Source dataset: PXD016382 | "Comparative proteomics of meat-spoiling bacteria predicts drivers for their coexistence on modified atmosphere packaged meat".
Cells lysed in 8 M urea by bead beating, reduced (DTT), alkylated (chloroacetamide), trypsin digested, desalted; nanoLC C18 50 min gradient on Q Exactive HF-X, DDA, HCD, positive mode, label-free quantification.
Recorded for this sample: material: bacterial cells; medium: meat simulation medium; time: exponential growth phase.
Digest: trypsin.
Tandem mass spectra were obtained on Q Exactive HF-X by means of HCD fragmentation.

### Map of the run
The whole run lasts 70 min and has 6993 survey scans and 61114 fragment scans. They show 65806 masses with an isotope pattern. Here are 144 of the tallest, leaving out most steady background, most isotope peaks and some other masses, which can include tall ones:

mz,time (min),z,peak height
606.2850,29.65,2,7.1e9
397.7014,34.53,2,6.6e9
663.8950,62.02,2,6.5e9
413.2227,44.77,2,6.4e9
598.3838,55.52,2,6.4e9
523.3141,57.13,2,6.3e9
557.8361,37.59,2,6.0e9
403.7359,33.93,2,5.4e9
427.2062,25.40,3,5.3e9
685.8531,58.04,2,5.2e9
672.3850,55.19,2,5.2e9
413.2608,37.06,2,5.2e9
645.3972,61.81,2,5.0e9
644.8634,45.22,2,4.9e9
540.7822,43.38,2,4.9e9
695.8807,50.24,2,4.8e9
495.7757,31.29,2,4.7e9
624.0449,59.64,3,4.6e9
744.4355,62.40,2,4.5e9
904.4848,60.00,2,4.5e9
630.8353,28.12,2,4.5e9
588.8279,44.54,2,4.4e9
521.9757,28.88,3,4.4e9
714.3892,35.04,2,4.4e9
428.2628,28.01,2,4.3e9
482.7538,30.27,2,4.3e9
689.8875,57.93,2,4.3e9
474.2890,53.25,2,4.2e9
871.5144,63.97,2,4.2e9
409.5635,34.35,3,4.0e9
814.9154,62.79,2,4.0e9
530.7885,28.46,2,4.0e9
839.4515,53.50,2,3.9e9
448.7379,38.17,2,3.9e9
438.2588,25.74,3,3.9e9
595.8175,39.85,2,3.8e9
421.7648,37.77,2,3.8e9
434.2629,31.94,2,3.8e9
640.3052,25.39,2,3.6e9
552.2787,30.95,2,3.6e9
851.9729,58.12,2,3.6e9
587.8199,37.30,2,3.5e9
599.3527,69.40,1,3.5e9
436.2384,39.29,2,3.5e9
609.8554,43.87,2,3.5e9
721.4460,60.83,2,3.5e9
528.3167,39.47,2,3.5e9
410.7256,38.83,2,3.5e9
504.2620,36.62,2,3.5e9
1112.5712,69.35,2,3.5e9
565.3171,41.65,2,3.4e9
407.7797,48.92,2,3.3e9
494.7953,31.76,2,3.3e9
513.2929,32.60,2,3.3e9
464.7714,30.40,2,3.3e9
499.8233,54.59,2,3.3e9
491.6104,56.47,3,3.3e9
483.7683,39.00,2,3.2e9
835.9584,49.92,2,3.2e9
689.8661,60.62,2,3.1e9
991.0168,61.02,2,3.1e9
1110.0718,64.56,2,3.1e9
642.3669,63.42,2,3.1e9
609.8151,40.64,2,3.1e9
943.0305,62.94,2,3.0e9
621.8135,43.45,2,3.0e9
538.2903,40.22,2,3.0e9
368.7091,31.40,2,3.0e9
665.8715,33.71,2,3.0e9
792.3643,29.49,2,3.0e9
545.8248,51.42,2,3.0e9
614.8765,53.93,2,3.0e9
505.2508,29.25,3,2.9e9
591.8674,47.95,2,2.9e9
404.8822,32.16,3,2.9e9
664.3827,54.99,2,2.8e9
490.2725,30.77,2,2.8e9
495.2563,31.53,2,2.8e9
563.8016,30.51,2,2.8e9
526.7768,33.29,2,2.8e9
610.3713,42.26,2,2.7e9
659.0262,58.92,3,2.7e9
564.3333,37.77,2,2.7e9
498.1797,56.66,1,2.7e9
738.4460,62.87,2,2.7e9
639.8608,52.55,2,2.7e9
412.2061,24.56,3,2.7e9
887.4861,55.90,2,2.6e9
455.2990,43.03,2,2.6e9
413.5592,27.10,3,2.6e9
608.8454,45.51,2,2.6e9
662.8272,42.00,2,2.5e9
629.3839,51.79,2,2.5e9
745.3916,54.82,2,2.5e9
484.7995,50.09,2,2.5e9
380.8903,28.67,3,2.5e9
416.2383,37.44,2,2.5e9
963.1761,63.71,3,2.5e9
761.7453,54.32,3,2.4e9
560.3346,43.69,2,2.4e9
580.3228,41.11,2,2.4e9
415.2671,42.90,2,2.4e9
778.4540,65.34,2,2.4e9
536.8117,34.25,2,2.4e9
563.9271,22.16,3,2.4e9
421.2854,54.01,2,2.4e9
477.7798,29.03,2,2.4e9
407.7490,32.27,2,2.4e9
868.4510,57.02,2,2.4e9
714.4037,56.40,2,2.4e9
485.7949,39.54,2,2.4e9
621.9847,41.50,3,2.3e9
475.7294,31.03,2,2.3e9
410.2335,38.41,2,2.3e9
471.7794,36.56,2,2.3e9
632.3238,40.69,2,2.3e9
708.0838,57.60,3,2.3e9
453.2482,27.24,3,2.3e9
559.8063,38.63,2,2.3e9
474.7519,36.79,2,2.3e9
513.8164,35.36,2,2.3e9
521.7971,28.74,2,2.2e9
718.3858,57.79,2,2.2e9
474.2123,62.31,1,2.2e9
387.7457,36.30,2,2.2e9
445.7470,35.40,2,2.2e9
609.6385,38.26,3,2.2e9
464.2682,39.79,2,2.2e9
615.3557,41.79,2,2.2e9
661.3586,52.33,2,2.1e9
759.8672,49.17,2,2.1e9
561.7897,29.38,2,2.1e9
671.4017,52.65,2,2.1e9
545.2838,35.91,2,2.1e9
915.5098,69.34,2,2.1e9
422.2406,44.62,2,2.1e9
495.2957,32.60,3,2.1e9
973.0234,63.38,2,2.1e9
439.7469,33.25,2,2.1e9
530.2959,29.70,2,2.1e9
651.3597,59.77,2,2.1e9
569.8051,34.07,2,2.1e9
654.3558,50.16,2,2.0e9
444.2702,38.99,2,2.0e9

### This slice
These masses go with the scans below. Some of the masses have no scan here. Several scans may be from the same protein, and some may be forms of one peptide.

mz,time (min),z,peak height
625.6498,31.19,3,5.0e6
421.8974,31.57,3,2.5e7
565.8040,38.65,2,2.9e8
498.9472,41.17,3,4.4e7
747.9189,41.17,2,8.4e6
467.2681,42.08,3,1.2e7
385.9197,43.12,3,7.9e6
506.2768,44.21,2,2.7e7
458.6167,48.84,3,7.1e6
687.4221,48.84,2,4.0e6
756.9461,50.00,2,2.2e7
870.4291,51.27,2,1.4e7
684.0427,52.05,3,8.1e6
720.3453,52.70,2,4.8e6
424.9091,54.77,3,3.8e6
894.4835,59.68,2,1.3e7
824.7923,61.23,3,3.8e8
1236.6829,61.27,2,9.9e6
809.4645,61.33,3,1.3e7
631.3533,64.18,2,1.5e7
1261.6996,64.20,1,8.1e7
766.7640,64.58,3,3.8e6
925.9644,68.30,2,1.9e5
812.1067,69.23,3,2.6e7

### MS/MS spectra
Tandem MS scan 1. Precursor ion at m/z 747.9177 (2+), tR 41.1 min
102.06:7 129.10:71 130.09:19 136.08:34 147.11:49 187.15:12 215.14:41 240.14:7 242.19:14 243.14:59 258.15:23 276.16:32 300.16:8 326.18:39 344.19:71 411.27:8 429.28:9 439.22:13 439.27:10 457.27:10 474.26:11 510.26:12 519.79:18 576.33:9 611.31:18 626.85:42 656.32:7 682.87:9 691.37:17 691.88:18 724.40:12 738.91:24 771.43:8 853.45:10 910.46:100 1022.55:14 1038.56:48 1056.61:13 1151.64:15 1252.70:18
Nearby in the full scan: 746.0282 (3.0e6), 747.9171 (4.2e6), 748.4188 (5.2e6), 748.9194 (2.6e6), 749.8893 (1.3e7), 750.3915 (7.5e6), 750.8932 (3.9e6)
ID: IETLKGEITAYEK
Est. probability: 99%
Labelled peaks:
910.46	y8
129.10	y1-18
344.19	b3
243.14	b2
147.11	y1
1038.56	y9
626.85	y11(2+)
215.14	a2
326.18	b3-18
136.08	Y immonium
276.16	y2
738.91	p-18(2+)
258.15	y2-18
130.09	y1-17
519.79	y9(2+)
1252.70	y11
611.31	y5
691.88	y12(2+) M+1
691.37	y12(2+)
1151.64	y10
242.19	internal LK
439.22	y3
1056.61	b10
510.26	y4
724.40	y6
439.27	b4-18
853.45	y7
457.27	b4
429.28	a4
576.33	y10(2+)
771.43	b7
300.16	internal GEI
102.06	E immonium

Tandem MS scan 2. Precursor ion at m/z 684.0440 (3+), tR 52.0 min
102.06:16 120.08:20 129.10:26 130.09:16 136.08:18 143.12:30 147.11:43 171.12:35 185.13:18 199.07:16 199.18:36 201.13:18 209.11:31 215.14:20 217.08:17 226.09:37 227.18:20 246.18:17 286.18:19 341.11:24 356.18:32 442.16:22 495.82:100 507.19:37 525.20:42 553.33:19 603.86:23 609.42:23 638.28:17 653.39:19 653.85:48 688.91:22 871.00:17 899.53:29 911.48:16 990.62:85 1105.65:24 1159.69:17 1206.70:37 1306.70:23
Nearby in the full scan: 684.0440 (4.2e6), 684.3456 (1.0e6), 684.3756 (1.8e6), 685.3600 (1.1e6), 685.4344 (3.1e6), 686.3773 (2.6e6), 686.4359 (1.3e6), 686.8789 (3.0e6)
ID: ENDTTLAVTDPNGIHLLVK
Est. probability: 90%
Labelled peaks:
495.82	y9(2+)
990.62	y9
147.11	y1
226.09	b2-18
1206.70	y11
199.18	internal LL-28
171.12	internal AV
143.12	internal AV-28
129.10	y1-18
1105.65	y10
341.11	b3-18
603.86	y11(2+)
609.42	y5
688.91	y13(2+)
442.16	b4-18
227.18	internal LL
215.14	internal TL
653.39	y12(2+)
553.33	y10(2+)
286.18	internal TLA
201.13	internal VT
185.13	internal LA
217.08	internal DT
246.18	y2
199.07	internal DT-18
102.06	a1
130.09	y1-17

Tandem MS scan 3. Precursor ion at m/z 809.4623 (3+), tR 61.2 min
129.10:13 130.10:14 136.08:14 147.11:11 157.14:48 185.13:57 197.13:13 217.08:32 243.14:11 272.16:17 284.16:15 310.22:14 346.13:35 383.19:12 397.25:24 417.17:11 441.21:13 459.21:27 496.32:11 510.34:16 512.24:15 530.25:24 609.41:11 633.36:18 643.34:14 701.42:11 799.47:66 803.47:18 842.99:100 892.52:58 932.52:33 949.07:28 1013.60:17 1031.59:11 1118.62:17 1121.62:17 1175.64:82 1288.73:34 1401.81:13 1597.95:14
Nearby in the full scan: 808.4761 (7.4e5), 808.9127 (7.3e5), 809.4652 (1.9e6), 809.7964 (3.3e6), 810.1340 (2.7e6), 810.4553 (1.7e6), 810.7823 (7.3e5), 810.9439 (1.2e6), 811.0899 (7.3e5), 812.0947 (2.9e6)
ID: LASEELVSPVLIGSVEAVSEAAKK
Est. probability: 99%
Labelled peaks:
842.99	y17(2+)
1175.64	y12
799.47	y16(2+)
892.52	y18(2+)
185.13	b2
157.14	a2
346.13	internal SEE
1288.73	y13
932.52	y9
217.08	internal SE
949.07	y19(2+)
459.21	internal SEEL
530.25	b5
397.25	internal LVSP
803.47	y8
633.36	y6
1118.62	y11
1013.60	y20(2+)
272.16	b3
1121.62	y22(2+)
284.16	internal VSP
512.24	b5-18
643.34	b6
310.22	internal PVL
1597.95	y16
1401.81	y14
129.10	y1-18
197.13	internal PV
383.19	b4-18
1031.59	y10
147.11	y1
701.42	y14(2+)
417.17	internal ASEE
243.14	internal EL

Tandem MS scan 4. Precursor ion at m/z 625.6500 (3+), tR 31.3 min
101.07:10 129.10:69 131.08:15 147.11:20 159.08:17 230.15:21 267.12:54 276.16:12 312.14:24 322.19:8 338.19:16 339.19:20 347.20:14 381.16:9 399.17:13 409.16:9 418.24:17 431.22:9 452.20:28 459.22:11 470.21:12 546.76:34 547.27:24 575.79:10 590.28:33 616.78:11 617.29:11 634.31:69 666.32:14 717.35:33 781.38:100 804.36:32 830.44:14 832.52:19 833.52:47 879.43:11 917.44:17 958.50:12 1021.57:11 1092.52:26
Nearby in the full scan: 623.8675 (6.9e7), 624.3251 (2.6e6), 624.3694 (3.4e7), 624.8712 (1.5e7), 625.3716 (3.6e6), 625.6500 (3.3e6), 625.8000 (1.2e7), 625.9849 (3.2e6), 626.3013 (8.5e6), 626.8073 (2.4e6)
ID: KQTETEIQLGNQEDNK
Est. probability: 90%
Labelled peaks:
129.10	y1-18
717.35	b6
804.36	y7
147.11	y1
917.44	y8
131.08	y2(2+)
830.44	b7
958.50	b8
101.07	Q immonium

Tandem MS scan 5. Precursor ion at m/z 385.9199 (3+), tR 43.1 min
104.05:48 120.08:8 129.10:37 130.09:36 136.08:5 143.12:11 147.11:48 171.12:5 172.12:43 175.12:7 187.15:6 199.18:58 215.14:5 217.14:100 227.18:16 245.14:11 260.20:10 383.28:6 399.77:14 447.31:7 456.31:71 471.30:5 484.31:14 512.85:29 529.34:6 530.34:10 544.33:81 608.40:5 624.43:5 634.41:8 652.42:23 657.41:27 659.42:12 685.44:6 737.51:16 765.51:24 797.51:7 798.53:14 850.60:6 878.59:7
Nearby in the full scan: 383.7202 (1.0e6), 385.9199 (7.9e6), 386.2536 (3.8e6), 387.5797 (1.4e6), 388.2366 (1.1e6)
ID: MIIIRPATLK
Est. probability: 99%
Labelled peaks:
217.14	a2
456.31	y8(2+)
199.18	internal II-28
147.11	y1
104.05	M immonium
129.10	y1-18
130.09	y1-17
512.85	y9(2+)
227.18	internal II
798.53	y7
399.77	y7(2+)
245.14	b2
260.20	y2
447.31	y8-18(2+)
383.28	internal IIR
529.34	y5
187.15	internal TL-28
685.44	y6
215.14	internal TL

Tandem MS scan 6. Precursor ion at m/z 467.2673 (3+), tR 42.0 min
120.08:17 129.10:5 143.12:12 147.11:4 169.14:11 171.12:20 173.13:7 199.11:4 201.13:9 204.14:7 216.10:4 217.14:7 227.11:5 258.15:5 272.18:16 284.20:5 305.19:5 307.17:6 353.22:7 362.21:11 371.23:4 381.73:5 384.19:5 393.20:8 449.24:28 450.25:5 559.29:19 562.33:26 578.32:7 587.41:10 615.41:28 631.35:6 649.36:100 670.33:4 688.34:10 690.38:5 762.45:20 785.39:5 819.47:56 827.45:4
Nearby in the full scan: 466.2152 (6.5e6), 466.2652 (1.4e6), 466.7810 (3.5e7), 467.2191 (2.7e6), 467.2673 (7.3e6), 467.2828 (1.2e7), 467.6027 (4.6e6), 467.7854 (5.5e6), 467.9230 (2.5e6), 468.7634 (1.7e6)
ID: IRVVFPEGTEPR
Est. probability: 90%
Labelled peaks:
615.41	b5
559.29	y5
120.08	F immonium
272.18	y2
587.41	a5
688.34	y6
393.20	y7(2+)
384.19	y3-17
785.39	y7
670.33	y6-18
Probable second peptide in the scan: LGISLSGTGK (2+), giving y1 147.11, b2 171.12, y2 204.14, b3 284.20, y3 305.19, y4 362.21, b4 371.23, y5 449.24, y6 562.33, y7 649.36, y8 762.45, y9 819.47

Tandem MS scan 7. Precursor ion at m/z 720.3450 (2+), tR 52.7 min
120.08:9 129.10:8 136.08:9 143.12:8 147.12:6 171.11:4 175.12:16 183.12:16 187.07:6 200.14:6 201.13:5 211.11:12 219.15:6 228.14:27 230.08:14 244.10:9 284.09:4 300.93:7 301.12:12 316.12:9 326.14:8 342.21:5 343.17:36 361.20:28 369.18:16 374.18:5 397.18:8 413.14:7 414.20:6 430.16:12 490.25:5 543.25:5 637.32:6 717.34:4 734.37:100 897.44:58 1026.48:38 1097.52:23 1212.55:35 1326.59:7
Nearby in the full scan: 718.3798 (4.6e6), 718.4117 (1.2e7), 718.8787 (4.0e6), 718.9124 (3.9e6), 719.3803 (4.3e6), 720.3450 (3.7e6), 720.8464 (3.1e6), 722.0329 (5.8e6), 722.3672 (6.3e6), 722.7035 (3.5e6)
ID: LNDAEYPFEWR
Est. probability: 99%
Labelled peaks:
734.37	y5
897.44	y6
1026.48	y7
343.17	b3
1212.55	y9
361.20	y2
228.14	b2
1097.52	y8
175.12	y1
230.08	internal ND
301.12	internal NDA
211.11	b2-17
430.16	internal NDAE
120.08	F immonium
316.12	internal DAE
136.08	Y immonium
397.18	b4-17
326.14	b3-17
1326.59	y10
200.14	a2
187.07	internal DA
414.20	b4
637.32	y4
543.25	b5
490.25	y3
374.18	internal PFE
717.34	y5-17

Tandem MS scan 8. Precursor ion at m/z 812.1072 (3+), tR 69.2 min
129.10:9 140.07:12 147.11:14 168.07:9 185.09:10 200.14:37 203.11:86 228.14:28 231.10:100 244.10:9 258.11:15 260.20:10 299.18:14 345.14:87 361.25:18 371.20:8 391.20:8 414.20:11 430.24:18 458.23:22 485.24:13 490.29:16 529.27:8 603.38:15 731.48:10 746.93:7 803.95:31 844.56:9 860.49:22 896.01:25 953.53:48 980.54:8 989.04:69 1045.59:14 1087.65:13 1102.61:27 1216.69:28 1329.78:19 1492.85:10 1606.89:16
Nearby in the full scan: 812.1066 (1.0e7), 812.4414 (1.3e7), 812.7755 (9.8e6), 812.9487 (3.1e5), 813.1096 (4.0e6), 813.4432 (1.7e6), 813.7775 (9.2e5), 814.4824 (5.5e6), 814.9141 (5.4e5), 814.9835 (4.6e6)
ID: TENLADAINYIENELKIETLK
Est. probability: 99%
Labelled peaks:
231.10	b2
345.14	b3
203.11	a2
989.04	y17(2+)
953.53	y16(2+)
200.14	internal NL-28
803.95	y13(2+)
228.14	internal NL
1216.69	y10
1102.61	y19(2+)
896.01	y15(2+)
860.49	y14(2+)
458.23	b4
1329.78	y11
361.25	y3
430.24	a4
1606.89	y13
490.29	y4
258.11	internal ADA
603.38	y5
1045.59	y18(2+)
147.11	y1
299.18	internal NLA
1087.65	y9
414.20	internal NLAD
1492.85	y12
731.48	y6
260.20	y2
129.10	y1-18
244.10	internal EN
844.56	y7
529.27	b5
980.54	y17-17(2+)
391.20	internal INY
371.20	internal LADA
746.93	y12(2+)

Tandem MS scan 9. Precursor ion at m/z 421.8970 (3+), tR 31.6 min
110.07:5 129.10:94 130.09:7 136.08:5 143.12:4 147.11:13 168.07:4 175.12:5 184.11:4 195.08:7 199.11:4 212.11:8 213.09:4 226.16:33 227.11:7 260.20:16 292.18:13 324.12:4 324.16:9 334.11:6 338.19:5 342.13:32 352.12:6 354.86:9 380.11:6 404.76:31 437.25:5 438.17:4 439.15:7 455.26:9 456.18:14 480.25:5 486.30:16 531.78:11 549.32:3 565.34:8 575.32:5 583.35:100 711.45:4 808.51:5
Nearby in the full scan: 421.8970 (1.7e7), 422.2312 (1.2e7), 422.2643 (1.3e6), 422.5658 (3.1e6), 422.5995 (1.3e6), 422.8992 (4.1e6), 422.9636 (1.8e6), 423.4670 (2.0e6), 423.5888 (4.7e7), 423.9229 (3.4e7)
ID: no peptide assigned

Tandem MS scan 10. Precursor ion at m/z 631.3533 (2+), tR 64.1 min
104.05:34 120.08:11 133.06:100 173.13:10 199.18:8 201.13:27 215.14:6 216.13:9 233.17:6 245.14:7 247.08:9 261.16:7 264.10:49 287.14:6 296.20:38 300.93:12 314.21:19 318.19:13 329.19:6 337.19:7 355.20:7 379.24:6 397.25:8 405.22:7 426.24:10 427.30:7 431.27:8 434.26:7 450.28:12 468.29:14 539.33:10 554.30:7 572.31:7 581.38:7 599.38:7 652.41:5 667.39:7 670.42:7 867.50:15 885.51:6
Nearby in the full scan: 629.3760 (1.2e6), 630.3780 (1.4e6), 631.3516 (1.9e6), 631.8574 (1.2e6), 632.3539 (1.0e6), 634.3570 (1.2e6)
ID: LSIITAAQSLMN
Est. probability: 99%
Labelled peaks:
133.06	y1
264.10	y2
296.20	b3-18
104.05	M immonium
201.13	b2
314.21	b3
867.50	b9-18
173.13	a2
247.08	y2-17
581.38	b6-18
670.42	b7
427.30	b4
599.38	b6
245.14	internal LM
329.19	internal QSL
215.14	internal IT
652.41	b7-18

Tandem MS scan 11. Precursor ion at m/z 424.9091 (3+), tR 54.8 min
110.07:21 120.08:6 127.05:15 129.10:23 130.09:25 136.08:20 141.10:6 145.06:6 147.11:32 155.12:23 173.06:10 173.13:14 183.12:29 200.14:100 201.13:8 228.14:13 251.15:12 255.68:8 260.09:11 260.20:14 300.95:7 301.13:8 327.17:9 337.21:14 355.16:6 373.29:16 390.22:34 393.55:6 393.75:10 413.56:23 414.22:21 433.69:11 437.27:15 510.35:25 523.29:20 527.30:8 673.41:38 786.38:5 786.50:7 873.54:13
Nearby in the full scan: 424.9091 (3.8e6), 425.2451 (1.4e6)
ID: NLGDSLYHLLK
Est. probability: 99%
Labelled peaks:
200.14	a2
673.41	y5
147.11	y1
183.12	internal SL-18
130.09	y1-17
510.35	y4
129.10	y1-18
110.07	H immonium
414.22	internal LYH
523.29	y9(2+)
136.08	Y immonium
373.29	y3
437.27	y7(2+)
173.13	internal SL-28
337.21	y5(2+)
260.20	y2
873.54	y7
228.14	b2
251.15	internal HL
260.09	internal GDS
173.06	internal GD
393.75	y6(2+)
255.68	y4(2+)
301.13	internal YH
201.13	internal SL
527.30	internal LYHL
786.50	y6
145.06	internal GD-28

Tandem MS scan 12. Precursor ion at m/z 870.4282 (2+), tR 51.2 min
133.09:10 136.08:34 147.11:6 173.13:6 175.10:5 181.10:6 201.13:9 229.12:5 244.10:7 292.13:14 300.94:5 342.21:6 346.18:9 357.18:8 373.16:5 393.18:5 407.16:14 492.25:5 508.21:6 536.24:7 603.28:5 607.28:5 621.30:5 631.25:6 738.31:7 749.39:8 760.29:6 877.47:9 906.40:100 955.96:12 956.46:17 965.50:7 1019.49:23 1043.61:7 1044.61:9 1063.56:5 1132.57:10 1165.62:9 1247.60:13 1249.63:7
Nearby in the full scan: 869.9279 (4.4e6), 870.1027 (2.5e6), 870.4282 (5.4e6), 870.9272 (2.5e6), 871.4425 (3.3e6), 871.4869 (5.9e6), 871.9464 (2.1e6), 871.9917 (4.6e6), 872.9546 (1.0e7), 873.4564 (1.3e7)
ID: VTYQDLLPASDMEEK as its M+1 isotope
Est. probability: 99%
Labelled peaks:
906.40	y8
136.08	Y immonium
1019.49	y9
292.13	internal YQ
407.16	internal YQD
1247.60	y11
1132.57	y10
346.18	b3-18
201.13	b2
357.18	internal QDL
536.24	y4
244.10	internal QD
738.31	y6
508.21	internal TYQD
147.11	y1
631.25	internal PASDME
173.13	a2
342.21	internal DLL
607.28	b5
393.18	internal TYQ
229.12	internal DL
492.25	b4

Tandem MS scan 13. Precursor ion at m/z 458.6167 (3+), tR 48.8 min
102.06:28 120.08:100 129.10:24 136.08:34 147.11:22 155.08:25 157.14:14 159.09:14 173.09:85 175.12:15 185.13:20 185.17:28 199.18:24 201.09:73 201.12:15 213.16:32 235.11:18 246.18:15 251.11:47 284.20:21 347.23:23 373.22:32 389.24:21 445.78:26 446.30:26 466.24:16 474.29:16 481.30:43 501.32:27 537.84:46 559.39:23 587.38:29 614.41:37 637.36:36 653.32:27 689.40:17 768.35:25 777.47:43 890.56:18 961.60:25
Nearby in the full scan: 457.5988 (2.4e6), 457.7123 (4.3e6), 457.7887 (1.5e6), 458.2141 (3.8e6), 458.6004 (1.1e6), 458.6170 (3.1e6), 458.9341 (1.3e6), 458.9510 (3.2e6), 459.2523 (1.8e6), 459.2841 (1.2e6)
ID: AEVLALYLKPTR
Est. probability: 99%
Labelled peaks:
173.09	a2
201.09	b2
537.84	y9(2+)
777.47	y6
481.30	y8(2+)
614.41	y5
136.08	Y immonium
213.16	internal VL
373.22	y3
587.38	y10(2+)
185.17	internal VL-28
102.06	E immonium
501.32	y4
445.78	y7(2+)
961.60	y8
389.24	y6(2+)
284.20	internal VLA
185.13	internal LA
890.56	y7
175.12	y1
157.14	internal LA-28

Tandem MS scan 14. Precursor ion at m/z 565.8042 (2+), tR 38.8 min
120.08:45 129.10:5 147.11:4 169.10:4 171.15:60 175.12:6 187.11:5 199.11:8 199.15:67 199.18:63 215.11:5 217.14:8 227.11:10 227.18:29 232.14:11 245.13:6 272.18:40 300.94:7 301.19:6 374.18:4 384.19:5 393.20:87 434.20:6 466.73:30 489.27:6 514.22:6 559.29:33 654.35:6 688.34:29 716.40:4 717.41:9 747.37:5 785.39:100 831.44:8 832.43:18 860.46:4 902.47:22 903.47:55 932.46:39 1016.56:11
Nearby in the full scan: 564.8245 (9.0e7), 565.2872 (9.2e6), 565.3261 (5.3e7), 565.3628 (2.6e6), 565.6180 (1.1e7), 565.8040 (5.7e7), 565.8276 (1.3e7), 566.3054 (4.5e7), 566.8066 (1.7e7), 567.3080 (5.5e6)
Relative to scan 6, the neutral mass is about 269.19 Da lighter. The peaks in common include scan 6's y2, y5, y6, y7 and y7(2+).
ID: VVFPEGTEPR
Est. probability: 99%
Labelled peaks:
785.39	y7
393.20	y7(2+)
199.15	b2
171.15	a2
120.08	F immonium
272.18	y2
932.46	y8
559.29	y5
466.73	y8(2+)
688.34	y6
227.11	internal PE
217.14	internal FP-28
514.22	internal PEGTE
245.13	internal FP
175.12	y1
384.19	y3-17
374.18	internal FPE

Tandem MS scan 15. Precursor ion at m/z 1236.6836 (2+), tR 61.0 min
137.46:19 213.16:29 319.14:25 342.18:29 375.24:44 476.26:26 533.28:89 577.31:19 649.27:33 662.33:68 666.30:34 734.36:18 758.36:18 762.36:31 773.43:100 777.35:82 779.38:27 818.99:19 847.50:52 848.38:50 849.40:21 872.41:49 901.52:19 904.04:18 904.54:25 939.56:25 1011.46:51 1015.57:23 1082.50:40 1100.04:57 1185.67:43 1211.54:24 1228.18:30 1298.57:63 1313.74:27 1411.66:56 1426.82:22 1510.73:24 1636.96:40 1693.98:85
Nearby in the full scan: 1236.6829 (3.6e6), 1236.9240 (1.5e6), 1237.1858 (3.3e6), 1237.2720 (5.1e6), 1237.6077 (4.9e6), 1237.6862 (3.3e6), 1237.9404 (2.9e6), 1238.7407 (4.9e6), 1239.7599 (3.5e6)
ID: FGNFEAIGPILQGLNKPVSDLSR
Est. probability: 99%
Labelled peaks:
773.43	y7
1693.98	y16
847.50	y16(2+)
375.24	y3
1185.67	y11
1636.96	y15
666.30	b6
649.27	b6-17
762.36	b7-17
1228.18	p-17(2+)
779.38	b7
1313.74	y12
319.14	b3
904.54	y17(2+) M+1
939.56	y18(2+)
1015.57	y9
1426.82	y13
818.99	y15(2+)
901.52	y8
904.04	y17(2+)

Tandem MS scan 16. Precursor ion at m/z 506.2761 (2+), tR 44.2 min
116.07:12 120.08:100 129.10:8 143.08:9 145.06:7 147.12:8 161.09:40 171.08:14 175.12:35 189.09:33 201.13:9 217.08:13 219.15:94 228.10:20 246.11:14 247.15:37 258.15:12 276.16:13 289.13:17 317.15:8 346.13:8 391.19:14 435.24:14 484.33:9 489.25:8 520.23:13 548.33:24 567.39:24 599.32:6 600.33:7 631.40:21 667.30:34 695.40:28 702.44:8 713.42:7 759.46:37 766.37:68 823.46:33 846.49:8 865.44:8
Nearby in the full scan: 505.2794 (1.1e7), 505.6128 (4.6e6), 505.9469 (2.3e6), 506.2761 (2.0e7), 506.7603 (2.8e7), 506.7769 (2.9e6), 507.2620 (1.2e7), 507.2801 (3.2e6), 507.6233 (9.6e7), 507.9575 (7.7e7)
ID: TSGAFIM[+15.9949]LR
Est. probability: 99%
Labelled peaks:
120.08	F immonium
161.09	a2
759.46	y7-64
175.12	y1
189.09	b2
823.46	y7
695.40	y5
548.33	y4
631.40	y5-64
228.10	b3-18
435.24	y3
171.08	b2-18
246.11	b3
484.33	y4-64
317.15	b4
702.44	y6-64
846.49	y8-64
145.06	internal SG

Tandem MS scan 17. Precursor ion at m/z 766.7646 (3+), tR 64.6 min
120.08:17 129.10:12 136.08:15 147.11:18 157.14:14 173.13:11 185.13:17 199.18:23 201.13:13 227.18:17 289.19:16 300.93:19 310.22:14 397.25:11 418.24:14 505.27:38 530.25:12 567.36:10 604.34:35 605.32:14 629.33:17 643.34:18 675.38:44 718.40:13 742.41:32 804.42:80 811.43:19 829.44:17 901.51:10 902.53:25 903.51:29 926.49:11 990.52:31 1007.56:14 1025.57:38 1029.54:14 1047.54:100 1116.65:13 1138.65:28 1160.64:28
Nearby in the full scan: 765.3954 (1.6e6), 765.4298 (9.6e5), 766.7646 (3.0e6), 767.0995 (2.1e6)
Compared with scan 3, the neutral mass is about 128.09 Da lighter. Recurring here: that scan's b2, b5, b6 and y1. Moved by the same mass: that scan's y6 to 505.27 (y5 here), y8 to 675.38 (y7 here), y9 to 804.42 (y8 here), y11 to 990.52 (y10 here), y12 to 1047.54 (y11 here).
ID: LASEELVSPVLIGSVEAVSEAAK
Est. probability: 99%
Labelled peaks:
1047.54	y11
804.42	y8
675.38	y7
505.27	y5
1025.57	b10
604.34	y6
742.41	b7
990.52	y10
1138.65	b11
1160.64	y12
199.18	internal LI-28
811.43	b8-18
643.34	b6
147.11	y1
227.18	internal LI
829.44	b8
185.13	b2
289.19	y3
418.24	y4
1029.54	y11-18
157.14	a2
310.22	internal PVL
1007.56	b10-18
201.13	y2-17
129.10	y1-18
530.25	b5
926.49	b9
397.25	internal LVSP
567.36	internal PVLIGS

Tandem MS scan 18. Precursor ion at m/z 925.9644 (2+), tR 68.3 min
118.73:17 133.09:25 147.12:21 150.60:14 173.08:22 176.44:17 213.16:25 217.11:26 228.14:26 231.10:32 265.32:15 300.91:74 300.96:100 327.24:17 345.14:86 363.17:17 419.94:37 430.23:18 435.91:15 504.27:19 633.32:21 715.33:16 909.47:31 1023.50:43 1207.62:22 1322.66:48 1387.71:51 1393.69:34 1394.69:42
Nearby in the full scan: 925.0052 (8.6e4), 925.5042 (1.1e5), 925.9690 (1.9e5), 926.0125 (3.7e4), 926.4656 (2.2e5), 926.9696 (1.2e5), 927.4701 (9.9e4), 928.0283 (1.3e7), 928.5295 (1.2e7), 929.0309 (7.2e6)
Relative to scan 8, this peptide measures about 583.39 Da lighter. The peaks in common include scan 8's b2, b3 and y1. Shifted by that mass: that scan's y9 to 504.27 (y4 here), y10 to 633.32 (y5 here), y12 to 909.47 (y7 here), y13 to 1023.50 (y8 here).
ID: TENLADAINYIEN[+0.9840]ELK
Est. probability: 95%
Labelled peaks:
345.14	b3
1322.66	y11
1023.50	y8
1394.69	y12 M+1
1393.69	y12
231.10	b2
909.47	y7
1207.62	y10
147.12	y1
633.32	y5
504.27	y4
715.33	b7

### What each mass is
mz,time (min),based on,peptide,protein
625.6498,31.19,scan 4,KQTETEIQLGNQEDNK,Glyoxalase (A0A7Z8D343)
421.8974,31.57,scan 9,unknown,-
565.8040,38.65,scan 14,VVFPEGTEPR,pta
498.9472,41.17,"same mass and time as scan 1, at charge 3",IETLKGEITAYEK,Uncharacterized protein (A0A2R7ZYG1)
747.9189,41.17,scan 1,IETLKGEITAYEK,Uncharacterized protein (A0A2R7ZYG1)
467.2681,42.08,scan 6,IRVVFPEGTEPR,pta
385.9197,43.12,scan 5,MIIIRPATLK,GNAT family N-acetyltransferase (A0A2R8A187)
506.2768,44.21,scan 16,TSGAFIM[+15.9949]LR,pta
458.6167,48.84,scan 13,AEVLALYLKPTR,GNAT family N-acetyltransferase (A0A2R8A187)
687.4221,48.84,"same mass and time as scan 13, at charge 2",AEVLALYLKPTR,GNAT family N-acetyltransferase (A0A2R8A187)
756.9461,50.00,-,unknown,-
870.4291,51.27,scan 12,VTYQDLLPASDMEEK as its M+1 isotope,GNAT family N-acetyltransferase (A0A2R8A187)
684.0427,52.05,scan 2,ENDTTLAVTDPNGIHLLVK,Glyoxalase (A0A7Z8D343)
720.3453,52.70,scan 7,LNDAEYPFEWR,Glyoxalase (A0A7Z8D343)
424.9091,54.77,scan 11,NLGDSLYHLLK,Glyoxalase (A0A7Z8D343)
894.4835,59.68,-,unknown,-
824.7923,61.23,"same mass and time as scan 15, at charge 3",FGNFEAIGPILQGLNKPVSDLSR,pta
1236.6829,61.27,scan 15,FGNFEAIGPILQGLNKPVSDLSR,pta
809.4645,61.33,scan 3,LASEELVSPVLIGSVEAVSEAAKK,pta
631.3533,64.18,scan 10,LSIITAAQSLMN,pta
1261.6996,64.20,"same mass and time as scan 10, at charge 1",LSIITAAQSLMN,pta
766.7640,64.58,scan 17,LASEELVSPVLIGSVEAVSEAAK,pta
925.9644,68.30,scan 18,TENLADAINYIEN[+0.9840]ELK,Uncharacterized protein (A0A2R7ZYG1)
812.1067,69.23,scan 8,TENLADAINYIENELKIETLK,Uncharacterized protein (A0A2R7ZYG1)

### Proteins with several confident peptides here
- Scans 1, 8 and 18: 3 peptides of Uncharacterized protein (CKN69_01225, A0A2R7ZYG1). These scans cover residues 28-56 of its 61 residues.
- Scans 2, 4, 7 and 11: 4 peptides of Glyoxalase (CKN69_01230, A0A7Z8D343). These scans cover residues 37-52, 84-94 and 254-283 of its 286 residues.
- Scans 3, 6, 10, 14, 15, 16 and 17: 7 peptides of Phosphate acetyltransferase (pta, A0A2R8A322). These scans cover residues 16-27, 35-58, 148-156, 283-305 and 315-326 of its 326 residues.
- Scans 5, 12 and 13: 3 peptides of GNAT family N-acetyltransferase (CKN69_12030, A0A2R8A187). These scans cover residues 1-10, 25-39 and 86-97 of its 163 residues.